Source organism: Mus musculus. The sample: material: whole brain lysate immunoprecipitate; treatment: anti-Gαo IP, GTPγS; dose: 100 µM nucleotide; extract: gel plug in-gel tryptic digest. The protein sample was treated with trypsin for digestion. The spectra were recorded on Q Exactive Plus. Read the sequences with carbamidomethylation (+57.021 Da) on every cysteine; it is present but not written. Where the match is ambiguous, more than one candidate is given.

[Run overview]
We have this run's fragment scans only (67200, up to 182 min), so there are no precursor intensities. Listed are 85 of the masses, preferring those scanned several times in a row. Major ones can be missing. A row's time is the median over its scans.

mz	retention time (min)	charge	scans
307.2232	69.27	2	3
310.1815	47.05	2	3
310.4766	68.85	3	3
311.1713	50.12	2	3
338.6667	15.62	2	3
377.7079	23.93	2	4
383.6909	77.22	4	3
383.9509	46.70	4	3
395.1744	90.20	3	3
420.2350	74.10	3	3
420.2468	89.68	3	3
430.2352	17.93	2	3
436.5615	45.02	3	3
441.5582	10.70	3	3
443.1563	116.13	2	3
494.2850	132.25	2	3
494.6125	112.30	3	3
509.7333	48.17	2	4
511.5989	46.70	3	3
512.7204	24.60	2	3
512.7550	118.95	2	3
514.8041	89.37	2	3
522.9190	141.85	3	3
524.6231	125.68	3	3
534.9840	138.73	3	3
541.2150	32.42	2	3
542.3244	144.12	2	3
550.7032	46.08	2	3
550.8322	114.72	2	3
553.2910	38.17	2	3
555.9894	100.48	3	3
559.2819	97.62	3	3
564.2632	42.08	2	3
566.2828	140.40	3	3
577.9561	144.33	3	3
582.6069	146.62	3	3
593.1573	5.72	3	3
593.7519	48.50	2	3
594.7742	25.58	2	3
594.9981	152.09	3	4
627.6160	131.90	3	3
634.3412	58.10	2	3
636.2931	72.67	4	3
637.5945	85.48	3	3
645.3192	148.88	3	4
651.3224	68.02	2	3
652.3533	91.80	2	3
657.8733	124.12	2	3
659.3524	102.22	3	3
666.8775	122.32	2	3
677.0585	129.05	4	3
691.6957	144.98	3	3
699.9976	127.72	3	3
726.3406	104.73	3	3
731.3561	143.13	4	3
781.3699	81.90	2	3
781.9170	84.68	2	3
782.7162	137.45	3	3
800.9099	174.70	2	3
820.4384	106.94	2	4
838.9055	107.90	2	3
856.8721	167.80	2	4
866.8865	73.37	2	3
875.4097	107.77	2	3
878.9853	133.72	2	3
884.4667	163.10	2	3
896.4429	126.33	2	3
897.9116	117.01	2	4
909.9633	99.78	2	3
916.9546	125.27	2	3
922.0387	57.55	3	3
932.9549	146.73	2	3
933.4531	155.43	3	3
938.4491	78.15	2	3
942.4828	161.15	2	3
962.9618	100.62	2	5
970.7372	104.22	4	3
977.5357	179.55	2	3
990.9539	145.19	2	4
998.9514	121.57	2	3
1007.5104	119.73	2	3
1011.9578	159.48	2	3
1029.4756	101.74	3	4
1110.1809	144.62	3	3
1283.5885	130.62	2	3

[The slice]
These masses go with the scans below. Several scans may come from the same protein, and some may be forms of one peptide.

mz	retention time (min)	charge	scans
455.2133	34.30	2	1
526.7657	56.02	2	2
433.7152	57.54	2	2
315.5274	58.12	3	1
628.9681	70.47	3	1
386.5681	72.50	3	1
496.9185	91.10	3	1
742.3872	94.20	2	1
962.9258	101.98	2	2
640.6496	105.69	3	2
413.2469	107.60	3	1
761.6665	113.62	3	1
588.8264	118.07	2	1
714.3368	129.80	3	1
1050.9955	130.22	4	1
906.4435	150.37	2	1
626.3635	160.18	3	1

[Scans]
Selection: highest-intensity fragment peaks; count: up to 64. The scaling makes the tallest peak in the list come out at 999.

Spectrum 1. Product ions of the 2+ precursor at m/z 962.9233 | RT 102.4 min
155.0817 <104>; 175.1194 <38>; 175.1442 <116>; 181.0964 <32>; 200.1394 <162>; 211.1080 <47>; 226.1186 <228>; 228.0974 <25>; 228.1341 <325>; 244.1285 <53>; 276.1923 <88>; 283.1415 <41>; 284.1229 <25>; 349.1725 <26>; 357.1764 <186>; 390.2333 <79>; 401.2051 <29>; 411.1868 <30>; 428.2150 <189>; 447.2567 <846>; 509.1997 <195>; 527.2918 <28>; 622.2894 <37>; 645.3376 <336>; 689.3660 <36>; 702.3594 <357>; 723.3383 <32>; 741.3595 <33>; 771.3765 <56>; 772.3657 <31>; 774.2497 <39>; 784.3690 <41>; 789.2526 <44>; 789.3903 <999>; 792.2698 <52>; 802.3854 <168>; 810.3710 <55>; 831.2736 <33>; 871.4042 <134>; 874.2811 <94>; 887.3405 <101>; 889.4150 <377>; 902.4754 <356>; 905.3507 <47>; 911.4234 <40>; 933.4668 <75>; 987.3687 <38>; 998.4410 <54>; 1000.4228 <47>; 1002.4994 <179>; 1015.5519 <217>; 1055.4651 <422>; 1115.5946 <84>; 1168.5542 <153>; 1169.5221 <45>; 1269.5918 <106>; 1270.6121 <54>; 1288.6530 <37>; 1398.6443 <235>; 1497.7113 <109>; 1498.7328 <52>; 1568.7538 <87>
Fragment matches: nothing assigned
Assignment: no peptide assigned

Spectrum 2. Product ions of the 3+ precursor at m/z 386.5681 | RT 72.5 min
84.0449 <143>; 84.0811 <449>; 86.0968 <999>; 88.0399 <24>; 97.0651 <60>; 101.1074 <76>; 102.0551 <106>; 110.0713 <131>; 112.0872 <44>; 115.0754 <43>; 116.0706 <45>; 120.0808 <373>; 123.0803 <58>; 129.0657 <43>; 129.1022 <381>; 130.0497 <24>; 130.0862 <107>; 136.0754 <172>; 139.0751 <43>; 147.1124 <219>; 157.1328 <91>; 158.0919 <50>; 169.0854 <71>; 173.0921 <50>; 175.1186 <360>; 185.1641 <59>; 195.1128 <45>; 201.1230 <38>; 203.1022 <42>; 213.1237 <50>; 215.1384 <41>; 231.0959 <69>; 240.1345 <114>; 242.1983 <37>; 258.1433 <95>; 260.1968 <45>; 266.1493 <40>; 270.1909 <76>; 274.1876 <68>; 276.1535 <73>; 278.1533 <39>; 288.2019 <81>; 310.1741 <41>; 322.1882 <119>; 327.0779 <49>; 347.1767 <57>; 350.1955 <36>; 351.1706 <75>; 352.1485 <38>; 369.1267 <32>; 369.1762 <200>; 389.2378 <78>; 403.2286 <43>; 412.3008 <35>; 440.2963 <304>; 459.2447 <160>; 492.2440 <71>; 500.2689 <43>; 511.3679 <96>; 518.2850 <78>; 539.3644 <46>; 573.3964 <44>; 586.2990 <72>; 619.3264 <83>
Fragment matches: y(1) 147.11, y(2) 276.15, y(3) 389.24, y(4) 518.29, y(5) 619.33, b(2) 270.19, b(4) 440.30, b(5) 539.36, y(1)-H2O 129.10, y(1)-NH3 130.09, y(2)-H2O 258.14, y(4)-H2O 500.27, a(2) 242.20, a(4) 412.30, a(5) 511.37, immonium E-H2O 84.04, immonium K-NH3 84.08, immonium L/I 86.10, immonium K 101.11, immonium E 102.06, immonium R-NH3 112.09
Assignment: RLIGVTEIEK
How sure: almost certain, 99%
Alternatives: n/a

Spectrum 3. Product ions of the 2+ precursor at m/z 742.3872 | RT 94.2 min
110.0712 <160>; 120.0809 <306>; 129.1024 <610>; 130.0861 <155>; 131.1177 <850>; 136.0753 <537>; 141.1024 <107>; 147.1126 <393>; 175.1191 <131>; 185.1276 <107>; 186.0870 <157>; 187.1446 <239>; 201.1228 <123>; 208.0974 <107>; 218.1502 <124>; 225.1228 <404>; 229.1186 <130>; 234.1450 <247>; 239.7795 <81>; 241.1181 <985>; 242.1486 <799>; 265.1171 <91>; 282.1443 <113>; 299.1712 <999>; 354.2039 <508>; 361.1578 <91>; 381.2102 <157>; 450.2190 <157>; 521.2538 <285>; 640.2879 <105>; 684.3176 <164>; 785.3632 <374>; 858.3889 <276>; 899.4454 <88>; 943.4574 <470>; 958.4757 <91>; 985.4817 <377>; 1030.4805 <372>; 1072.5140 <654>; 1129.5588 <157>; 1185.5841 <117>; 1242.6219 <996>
Fragment matches: y(1) 147.11, y(2) 234.15, y(4) 450.22, y(5) 521.25, y(6) 684.32, y(7) 785.36, y(9) 985.48, y(10) 1072.51, y(11) 1185.58, y(12) 1242.62, b(2) 242.15, b(3) 299.17, y(1)-H2O 129.10, y(1)-NH3 130.09, b(2)-NH3 225.12, b(3)-NH3 282.14, internal-QG 186.09, internal-LS 201.12, internal-TY 265.12, immonium Y 136.08
Assignment: LQGLSSLTYASESK
How sure: almost certain, 99%
Alternatives: n/a

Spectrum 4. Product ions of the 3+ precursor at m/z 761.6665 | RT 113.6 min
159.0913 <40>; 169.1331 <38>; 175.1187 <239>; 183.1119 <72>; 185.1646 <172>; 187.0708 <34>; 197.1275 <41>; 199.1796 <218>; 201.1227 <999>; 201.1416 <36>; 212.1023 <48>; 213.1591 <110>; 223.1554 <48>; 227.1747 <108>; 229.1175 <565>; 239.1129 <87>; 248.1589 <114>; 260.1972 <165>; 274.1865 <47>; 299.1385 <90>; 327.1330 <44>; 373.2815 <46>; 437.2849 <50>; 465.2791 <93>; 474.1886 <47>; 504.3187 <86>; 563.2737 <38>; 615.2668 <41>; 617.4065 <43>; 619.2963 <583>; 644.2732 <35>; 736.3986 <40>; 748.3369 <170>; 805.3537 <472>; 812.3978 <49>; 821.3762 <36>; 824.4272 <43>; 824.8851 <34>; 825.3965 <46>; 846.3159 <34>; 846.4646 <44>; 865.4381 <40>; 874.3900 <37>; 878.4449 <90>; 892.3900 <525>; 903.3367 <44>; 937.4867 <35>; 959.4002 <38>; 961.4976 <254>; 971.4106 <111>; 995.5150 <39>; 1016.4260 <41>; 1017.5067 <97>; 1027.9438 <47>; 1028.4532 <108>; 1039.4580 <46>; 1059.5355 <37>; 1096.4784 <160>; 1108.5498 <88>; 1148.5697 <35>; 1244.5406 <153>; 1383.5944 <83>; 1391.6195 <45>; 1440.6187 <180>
Fragment matches: y(1) 175.12, y(2) 274.19, y(5) 619.30, y(6) 748.34, y(7) 805.35, y(8) 892.39, y(9) 1039.46, y(10) 1096.48, y(13) 1383.59, y(14) 1440.62, y(18)++ 971.41, y(19)++ 1027.94, b(2) 229.12, b(12) 1244.54, b(13) 1391.62, y(8)-H2O 874.39, a(2) 201.12, internal-EG 187.07, internal-LL-CO 199.18, internal-LL 227.17, y(19)++ isotope 1028.45
Assignment: DLLGCFHGGTEGFSGEGCQVR
How sure: almost certain, 99%
Alternatives: n/a

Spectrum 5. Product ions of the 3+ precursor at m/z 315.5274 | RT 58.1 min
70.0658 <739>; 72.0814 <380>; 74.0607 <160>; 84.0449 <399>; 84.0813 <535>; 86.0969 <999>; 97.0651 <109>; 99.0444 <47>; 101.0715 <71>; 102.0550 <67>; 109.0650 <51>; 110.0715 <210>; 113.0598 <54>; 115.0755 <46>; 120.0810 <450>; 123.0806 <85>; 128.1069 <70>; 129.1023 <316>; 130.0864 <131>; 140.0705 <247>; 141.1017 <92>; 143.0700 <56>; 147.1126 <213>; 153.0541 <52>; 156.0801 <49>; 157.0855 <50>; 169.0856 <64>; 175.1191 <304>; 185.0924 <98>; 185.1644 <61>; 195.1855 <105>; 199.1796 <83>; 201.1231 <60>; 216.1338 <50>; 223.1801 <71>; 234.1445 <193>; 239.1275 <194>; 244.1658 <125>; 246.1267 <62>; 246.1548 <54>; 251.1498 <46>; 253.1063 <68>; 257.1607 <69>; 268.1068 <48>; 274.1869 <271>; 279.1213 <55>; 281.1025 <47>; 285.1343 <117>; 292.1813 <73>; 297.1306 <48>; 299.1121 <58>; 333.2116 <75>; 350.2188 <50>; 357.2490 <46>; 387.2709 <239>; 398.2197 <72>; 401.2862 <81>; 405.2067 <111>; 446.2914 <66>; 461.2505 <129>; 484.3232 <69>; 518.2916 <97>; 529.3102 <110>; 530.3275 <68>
Fragment matches: y(1) 175.12, y(2) 274.19, y(3) 387.27, y(4) 484.32, b(2) 257.16, b(4) 461.25, b(2)-H2O++ 120.08, immonium P 70.07, immonium V 72.08, immonium Q-NH3 84.04, immonium K-NH3 84.08, immonium L/I 86.10, immonium Q 101.07
Assignment: KQFGPLVR
How sure: almost certain, 98%
Alternatives: n/a

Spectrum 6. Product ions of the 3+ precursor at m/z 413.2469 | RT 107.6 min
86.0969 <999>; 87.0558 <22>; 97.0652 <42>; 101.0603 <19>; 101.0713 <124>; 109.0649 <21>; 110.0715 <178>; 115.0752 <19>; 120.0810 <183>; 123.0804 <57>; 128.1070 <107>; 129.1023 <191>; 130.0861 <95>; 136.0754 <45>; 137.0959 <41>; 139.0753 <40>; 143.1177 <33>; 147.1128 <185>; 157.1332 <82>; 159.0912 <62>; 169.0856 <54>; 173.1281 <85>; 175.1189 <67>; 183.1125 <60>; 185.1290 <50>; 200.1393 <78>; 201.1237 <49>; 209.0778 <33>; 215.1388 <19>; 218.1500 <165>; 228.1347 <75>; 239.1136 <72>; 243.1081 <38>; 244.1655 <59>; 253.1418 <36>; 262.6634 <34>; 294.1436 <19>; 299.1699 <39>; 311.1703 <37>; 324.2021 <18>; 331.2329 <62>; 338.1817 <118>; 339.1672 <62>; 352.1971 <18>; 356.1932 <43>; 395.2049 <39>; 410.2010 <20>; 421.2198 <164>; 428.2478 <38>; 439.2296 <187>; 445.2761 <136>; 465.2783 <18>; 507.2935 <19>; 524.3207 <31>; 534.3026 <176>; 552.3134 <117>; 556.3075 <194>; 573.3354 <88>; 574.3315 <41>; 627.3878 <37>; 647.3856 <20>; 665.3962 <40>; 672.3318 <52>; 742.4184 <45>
Fragment matches: y(1) 147.11, y(2) 218.15, y(3) 331.23, y(4) 445.28, y(5) 573.34, b(2) 201.12, b(3) 338.18, b(4) 439.23, b(5) 552.31, b(6) 665.40, y(1)-H2O 129.10, y(1)-NH3 130.09, y(2)-H2O 200.14, y(4)-NH3 428.25, y(5)-NH3 556.31, b(2)-H2O 183.11, b(4)-H2O 421.22, b(5)-H2O 534.30, b(6)-H2O 647.39, a(2) 173.13, a(5) 524.32, internal-LA-CO 157.13, internal-LA 185.13, internal-TL 215.14, internal-NL 228.13, internal-HT 239.11, internal-QN 243.11, internal-NLA 299.17, internal-IHT 352.20, internal-LQN 356.19, internal-IHTL 465.28, immonium L/I 86.10, immonium N 87.06, immonium Q 101.07, immonium H 110.07
Assignment: SIHTLLQNLAK
How sure: almost certain, 99%
Alternatives: n/a

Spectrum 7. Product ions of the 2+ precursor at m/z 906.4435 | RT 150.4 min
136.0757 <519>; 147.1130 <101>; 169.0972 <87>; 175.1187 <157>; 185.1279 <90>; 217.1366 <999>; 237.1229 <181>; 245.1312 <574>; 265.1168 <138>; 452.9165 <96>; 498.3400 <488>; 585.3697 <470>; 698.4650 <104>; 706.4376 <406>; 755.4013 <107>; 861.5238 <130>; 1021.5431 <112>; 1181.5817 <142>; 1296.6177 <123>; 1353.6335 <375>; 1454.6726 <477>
Fragment matches: y(1) 175.12, y(4) 498.34, y(5) 585.37, y(6) 698.47, y(7) 861.52, y(8) 1021.54, y(9) 1181.58, y(10) 1296.62, y(11) 1353.63, y(12) 1454.67, b(2) 245.13, a(2) 217.14, immonium Y 136.08
Assignment: MILTGDCCYLSPLLR
How sure: almost certain, 99%
Alternatives: n/a

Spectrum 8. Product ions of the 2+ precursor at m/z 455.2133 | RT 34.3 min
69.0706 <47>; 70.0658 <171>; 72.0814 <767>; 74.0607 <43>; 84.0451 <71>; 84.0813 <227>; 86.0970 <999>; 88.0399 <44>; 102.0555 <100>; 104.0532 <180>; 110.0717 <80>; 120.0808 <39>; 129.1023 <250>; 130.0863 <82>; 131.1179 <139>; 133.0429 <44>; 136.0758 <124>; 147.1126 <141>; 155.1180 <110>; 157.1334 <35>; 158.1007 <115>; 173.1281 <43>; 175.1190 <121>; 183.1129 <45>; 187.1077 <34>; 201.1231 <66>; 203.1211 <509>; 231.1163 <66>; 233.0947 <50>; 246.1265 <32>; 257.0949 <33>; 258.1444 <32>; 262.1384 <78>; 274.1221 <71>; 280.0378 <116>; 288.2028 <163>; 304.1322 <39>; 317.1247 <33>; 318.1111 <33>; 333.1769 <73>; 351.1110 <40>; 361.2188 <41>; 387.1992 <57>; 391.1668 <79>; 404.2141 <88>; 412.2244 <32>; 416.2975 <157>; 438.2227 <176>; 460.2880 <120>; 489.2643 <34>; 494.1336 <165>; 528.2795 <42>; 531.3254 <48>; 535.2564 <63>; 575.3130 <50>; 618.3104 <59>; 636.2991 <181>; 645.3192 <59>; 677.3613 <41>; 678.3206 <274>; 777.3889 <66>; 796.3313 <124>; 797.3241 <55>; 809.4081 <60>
Fragment matches: y(1) 147.11, y(2) 262.14, y(3) 333.18, y(4) 404.21, y(5) 535.26, y(6) 636.30, y(7) 796.33, b(2) 274.12, y(1)-H2O 129.10, y(1)-NH3 130.09, a(2) 246.13, internal-TMA 304.13, immonium T 74.06, immonium K-NH3 84.08, immonium L/I 86.10, immonium D 88.04, immonium M 104.05, immonium C(cam) 133.04
Assignment: ICTMAADK
How sure: almost certain, 99%
Alternatives: n/a

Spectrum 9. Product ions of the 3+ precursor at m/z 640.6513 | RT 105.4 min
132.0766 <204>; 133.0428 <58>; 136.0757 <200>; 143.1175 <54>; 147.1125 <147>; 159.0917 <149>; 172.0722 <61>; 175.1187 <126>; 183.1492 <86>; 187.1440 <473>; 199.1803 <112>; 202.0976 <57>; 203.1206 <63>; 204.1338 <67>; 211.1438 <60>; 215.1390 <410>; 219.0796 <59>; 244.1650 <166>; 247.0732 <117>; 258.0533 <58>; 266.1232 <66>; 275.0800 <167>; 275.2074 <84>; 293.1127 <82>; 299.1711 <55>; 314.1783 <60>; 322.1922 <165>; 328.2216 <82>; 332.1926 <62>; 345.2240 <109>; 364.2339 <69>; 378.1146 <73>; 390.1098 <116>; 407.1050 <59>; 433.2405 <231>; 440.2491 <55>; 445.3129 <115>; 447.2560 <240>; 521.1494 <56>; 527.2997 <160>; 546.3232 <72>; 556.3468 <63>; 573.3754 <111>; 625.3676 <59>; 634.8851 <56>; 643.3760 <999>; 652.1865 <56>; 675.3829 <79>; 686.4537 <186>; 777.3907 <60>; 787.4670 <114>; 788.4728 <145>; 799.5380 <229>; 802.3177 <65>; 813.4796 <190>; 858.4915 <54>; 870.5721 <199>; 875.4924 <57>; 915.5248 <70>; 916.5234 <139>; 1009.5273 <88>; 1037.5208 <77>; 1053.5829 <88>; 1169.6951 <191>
Fragment matches: y(1) 147.11, y(2) 275.21, y(4) 445.31, y(5) 573.38, y(6) 686.45, y(7) 799.54, y(8) 870.57, y(11) 1169.70, y(12)++ 634.89, b(2) 275.08, b(3) 390.11, b(4) 521.15, b(5) 652.19, y(5)-NH3 556.35, b(2)-NH3 258.05, internal-IQG 299.17, internal-DMM 378.11, internal-CDM 407.11, immonium C(cam) 133.04
Assignment: NCDMMVGNQALIQGLKK
How sure: highly likely, 90%
Alternatives: n/a

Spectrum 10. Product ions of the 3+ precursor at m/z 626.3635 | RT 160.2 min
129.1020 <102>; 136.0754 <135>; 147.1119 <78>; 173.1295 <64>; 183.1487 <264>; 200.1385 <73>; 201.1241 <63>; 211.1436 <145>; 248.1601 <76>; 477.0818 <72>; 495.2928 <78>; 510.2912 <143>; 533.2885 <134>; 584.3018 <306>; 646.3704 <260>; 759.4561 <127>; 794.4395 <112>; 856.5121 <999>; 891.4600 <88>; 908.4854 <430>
Fragment matches: y(1) 147.11, y(2) 248.16, y(5) 533.29, y(6) 646.37, y(7) 759.46, y(8) 856.51, b(6) 584.30, b(8) 794.44, b(9) 908.49, y(1)-H2O 129.10, b(9)-NH3 891.46, internal-VT-CO 173.13, internal-PL-CO 183.15, internal-VT 201.12, internal-PL 211.14, internal-PLLAD 510.29
Assignment: (ac)-KEGGLGPLNIPLLADVTK
How sure: more likely than not, 70%
Alternatives: none of these (less likely, 30%)

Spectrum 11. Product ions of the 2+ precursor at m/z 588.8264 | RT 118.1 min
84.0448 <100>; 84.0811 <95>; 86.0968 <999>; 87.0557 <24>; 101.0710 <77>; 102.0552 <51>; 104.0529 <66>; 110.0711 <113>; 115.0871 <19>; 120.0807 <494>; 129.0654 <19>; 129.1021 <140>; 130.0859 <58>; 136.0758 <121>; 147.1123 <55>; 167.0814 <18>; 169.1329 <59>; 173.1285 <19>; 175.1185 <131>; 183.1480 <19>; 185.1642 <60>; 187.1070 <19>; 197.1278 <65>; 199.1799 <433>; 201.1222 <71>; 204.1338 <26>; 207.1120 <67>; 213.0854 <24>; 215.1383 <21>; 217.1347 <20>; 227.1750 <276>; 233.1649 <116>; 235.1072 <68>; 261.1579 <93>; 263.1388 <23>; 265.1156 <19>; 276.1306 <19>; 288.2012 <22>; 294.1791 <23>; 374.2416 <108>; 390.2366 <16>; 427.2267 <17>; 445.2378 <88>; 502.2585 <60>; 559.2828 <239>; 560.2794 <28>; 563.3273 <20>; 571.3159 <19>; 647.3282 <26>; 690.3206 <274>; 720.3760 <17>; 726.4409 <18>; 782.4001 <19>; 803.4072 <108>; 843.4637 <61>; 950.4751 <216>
Fragment matches: y(1) 147.11, y(2) 204.13, y(5) 445.24, y(6) 502.26, y(7) 559.28, y(8) 690.32, y(9) 803.41, y(10) 950.48, b(2) 227.18, b(3) 374.24, y(1)-H2O 129.10, y(1)-NH3 130.09, y(2)-NH3 187.11, y(5)-H2O 427.23, a(2) 199.18, internal-IF-CO 233.16, internal-IF 261.16, immonium K-NH3 84.08, immonium L/I 86.10, immonium M 104.05, immonium F 120.08
Assignment: IIFLMGGPGSGK
How sure: almost certain, 99%
Alternatives: n/a

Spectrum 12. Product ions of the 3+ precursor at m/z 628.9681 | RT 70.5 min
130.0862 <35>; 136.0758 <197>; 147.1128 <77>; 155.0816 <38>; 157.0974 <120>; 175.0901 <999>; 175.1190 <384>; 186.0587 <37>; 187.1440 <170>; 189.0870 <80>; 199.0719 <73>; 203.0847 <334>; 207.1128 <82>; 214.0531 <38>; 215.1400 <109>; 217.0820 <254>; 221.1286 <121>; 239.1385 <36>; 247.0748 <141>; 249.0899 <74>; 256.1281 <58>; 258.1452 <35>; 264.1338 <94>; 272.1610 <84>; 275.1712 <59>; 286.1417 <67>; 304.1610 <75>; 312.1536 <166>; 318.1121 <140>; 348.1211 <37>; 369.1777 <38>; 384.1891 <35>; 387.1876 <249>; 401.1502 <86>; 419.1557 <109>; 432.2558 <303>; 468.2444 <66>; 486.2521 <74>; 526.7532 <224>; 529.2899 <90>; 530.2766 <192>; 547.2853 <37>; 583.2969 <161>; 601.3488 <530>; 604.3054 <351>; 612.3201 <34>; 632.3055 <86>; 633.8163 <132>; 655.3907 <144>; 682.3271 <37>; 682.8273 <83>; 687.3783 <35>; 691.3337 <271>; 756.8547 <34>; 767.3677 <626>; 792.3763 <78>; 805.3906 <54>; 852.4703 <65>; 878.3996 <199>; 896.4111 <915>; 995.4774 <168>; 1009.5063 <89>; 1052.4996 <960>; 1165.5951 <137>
Fragment matches: nothing assigned
Assignment: unassigned

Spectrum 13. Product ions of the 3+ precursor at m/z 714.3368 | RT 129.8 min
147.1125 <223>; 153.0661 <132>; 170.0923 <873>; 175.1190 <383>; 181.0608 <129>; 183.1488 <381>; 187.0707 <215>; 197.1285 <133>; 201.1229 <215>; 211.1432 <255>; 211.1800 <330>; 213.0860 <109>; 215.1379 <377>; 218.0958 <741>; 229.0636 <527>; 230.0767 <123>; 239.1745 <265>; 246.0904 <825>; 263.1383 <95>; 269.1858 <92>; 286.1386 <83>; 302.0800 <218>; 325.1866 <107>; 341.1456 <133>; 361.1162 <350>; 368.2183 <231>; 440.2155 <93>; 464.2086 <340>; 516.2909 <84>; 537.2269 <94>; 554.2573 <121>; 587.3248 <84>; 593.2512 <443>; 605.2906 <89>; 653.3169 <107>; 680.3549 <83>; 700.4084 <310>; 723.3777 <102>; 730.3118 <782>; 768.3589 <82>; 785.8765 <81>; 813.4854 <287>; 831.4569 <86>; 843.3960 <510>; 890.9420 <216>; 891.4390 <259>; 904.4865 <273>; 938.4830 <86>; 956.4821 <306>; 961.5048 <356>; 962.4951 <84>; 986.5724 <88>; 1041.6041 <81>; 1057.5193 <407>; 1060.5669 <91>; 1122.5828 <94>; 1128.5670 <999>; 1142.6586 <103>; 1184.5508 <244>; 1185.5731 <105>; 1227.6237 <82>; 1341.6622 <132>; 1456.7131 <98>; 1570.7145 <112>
Fragment matches: nothing assigned
Assignment: no confident match

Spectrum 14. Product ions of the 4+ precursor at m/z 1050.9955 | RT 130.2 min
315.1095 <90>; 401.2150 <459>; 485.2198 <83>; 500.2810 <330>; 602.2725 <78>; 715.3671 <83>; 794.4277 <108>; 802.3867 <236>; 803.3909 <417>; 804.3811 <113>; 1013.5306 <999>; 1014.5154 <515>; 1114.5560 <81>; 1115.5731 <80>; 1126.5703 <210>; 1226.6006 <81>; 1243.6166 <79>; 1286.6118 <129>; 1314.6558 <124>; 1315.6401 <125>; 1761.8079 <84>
Fragment matches: y(3) 401.22, y(4) 500.28, y(7) 803.39, y(9) 1013.53, y(10) 1114.56, y(11) 1243.62, y(12) 1314.66, b(5) 602.27, b(6) 715.37, b(7) 802.39, b(11) 1126.57, b(12) 1286.61, y(11)-NH3 1226.60, internal-PGGLC 485.22
Assignment: SQKEELSPGGLCPLVESTSEEAPCGSGVAETPLSTDVPER isolated at M+1
How sure: highly likely, 90%
Alternatives: n/a

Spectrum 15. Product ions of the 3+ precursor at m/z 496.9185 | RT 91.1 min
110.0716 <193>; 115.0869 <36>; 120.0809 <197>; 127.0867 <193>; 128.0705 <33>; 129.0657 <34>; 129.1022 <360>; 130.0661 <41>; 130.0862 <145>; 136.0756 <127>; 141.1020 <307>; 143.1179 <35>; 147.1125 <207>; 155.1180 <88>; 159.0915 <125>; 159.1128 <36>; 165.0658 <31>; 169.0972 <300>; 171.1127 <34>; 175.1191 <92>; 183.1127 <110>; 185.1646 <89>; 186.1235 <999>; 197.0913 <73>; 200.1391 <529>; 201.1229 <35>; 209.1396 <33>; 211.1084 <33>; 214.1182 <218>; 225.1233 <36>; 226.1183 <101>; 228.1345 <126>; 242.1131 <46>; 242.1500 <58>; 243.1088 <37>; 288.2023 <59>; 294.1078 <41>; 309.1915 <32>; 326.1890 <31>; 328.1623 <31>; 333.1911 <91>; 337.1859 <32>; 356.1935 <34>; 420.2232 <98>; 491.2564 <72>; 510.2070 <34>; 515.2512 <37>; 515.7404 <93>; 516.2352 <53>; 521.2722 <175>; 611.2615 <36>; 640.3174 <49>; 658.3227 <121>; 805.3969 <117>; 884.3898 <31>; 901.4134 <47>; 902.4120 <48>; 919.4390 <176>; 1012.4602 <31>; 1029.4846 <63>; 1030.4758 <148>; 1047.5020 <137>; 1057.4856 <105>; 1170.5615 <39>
Fragment matches: y(1) 147.11, b(7) 805.40, b(8) 919.44, y(1)-H2O 129.10, y(1)-NH3 130.09, y(2)-H2O 186.12, b(8)-NH3 902.41, immonium H 110.07, immonium Y 136.08
Assignment: LINDYVSNHTQGK
How sure: about even, 50%
Alternatives: none of these (about even, 50%)

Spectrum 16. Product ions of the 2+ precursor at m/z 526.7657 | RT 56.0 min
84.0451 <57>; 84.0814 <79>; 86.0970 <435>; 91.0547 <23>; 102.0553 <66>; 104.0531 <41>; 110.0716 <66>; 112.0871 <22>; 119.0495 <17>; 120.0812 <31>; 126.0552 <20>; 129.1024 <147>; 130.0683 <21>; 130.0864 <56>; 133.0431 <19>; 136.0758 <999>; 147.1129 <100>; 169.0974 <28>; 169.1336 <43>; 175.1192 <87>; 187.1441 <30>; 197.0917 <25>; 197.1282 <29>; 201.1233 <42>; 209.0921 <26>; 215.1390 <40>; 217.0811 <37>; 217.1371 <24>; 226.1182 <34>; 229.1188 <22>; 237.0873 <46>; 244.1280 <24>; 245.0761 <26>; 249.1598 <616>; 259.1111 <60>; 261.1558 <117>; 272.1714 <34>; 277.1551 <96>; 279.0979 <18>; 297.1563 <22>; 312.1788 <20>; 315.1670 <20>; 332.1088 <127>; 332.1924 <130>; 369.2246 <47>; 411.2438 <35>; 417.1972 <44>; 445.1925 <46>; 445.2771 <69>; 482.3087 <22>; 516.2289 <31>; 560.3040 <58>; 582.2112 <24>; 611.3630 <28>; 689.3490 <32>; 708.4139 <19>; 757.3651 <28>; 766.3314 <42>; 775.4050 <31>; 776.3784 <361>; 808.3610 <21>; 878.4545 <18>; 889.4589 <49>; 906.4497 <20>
Fragment matches: y(1) 147.11, y(2) 261.16, y(3) 332.19, y(4) 445.28, y(5) 560.30, y(6) 689.35, y(7) 776.38, y(8) 889.46, b(2) 277.16, y(1)-H2O 129.10, y(1)-NH3 130.09, y(2)-NH3 244.13, y(3)-NH3 315.17, a(2) 249.16, internal-LS 201.12, internal-SE 217.08, internal-DI 229.12, internal-ED 245.08, internal-SED 332.11, internal-LSED 445.19, immonium E-H2O 84.05, immonium K-NH3 84.08, immonium L/I 86.10, immonium E 102.06, immonium Y 136.08
Assignment: YLSEDIANK
How sure: almost certain, 99%
Alternatives: n/a

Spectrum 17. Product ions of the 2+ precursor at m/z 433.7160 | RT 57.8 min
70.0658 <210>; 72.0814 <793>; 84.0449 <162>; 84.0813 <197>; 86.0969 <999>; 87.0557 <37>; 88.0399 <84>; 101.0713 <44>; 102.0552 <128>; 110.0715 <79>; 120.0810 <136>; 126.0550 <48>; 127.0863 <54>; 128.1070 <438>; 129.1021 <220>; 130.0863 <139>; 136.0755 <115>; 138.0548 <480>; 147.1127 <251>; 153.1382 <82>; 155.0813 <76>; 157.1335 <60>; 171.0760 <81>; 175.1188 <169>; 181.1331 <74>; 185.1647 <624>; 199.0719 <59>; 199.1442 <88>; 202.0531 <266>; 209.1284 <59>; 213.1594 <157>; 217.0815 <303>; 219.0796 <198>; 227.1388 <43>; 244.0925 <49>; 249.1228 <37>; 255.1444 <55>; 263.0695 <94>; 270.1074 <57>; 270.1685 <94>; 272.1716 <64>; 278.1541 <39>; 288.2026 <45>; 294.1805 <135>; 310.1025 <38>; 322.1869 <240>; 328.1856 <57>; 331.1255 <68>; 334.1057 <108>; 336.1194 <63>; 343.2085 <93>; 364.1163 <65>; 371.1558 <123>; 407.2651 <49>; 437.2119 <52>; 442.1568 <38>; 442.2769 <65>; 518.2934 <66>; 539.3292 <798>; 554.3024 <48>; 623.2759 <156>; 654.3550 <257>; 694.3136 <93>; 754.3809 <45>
Fragment matches: y(1) 147.11, y(2) 294.18, y(3) 407.27, b(2) 217.08, y(1)-H2O 129.10, y(1)-NH3 130.09, y(4)-NH3 518.29, b(2)-H2O 199.07, b(4)-H2O 442.16, a(1) 102.06, internal-SDQ 331.13, immonium E-H2O 84.04, immonium K-NH3 84.08, immonium L/I 86.10, immonium D 88.04, immonium Q 101.07, immonium F 120.08
Assignment: ESDQLFK
How sure: highly likely, 95%
Alternatives: n/a
Probably co-isolated: VIDPVAPR/2 at m/z 433.76, with y(1) 175.12, b(2) 213.16, y(2) 272.17, b(3) 328.19, y(3) 343.21, y(4) 442.28, y(5) 539.33, y(6) 654.36

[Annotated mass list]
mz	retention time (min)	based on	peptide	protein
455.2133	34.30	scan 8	ICTMAADK	Arfgef3
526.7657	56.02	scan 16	YLSEDIANK	Ugt8
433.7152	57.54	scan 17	ESDQLFK	Ttc39c
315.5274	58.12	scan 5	KQFGPLVR	Atp6v1c1
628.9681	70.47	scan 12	unknown	-
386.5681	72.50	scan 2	RLIGVTEIEK	Agpat3
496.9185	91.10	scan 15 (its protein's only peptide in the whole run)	LINDYVSNHTQGK (uncertain)	Serpina3f (or a close relative), if the peptide is right (rests on one peptide)
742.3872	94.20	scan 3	LQGLSSLTYASESK	Ttc39c
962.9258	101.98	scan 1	unknown	-
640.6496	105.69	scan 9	NCDMMVGNQALIQGLKK	Ugt8
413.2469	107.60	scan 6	SIHTLLQNLAK	Ntrk2
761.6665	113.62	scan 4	DLLGCFHGGTEGFSGEGCQVR	Arfgef3
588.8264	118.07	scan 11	IIFLMGGPGSGK	Ak5
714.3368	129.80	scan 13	unknown	-
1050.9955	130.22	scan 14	SQKEELSPGGLCPLVESTSEEAPCGSGVAETPLSTDVPER isolated at M+1	Cracdl
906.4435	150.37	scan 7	MILTGDCCYLSPLLR	Plppr1
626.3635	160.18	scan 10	(ac)-KEGGLGPLNIPLLADVTK (uncertain)	Prdx2, if the peptide is right

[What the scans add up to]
- Scans 3 and 17: 2 peptides of Tetratricopeptide repeat protein 39C (Ttc39c, Q8VE09). These scans cover residues 44-50 and 248-261 of its 580 residues.
- Scans 4 and 8: 2 peptides of Brefeldin A-inhibited guanine nucleotide-exchange protein 3 (Arfgef3, Q3UGY8). These scans cover residues 1619-1639 and 2006-2013 of its 2170 residues.
- Scans 9 and 16: 2 peptides of 2-hydroxyacylsphingosine 1-beta-galactosyltransferase (Ugt8, Q64676). These scans cover residues 113-129 and 299-307 of its 541 residues.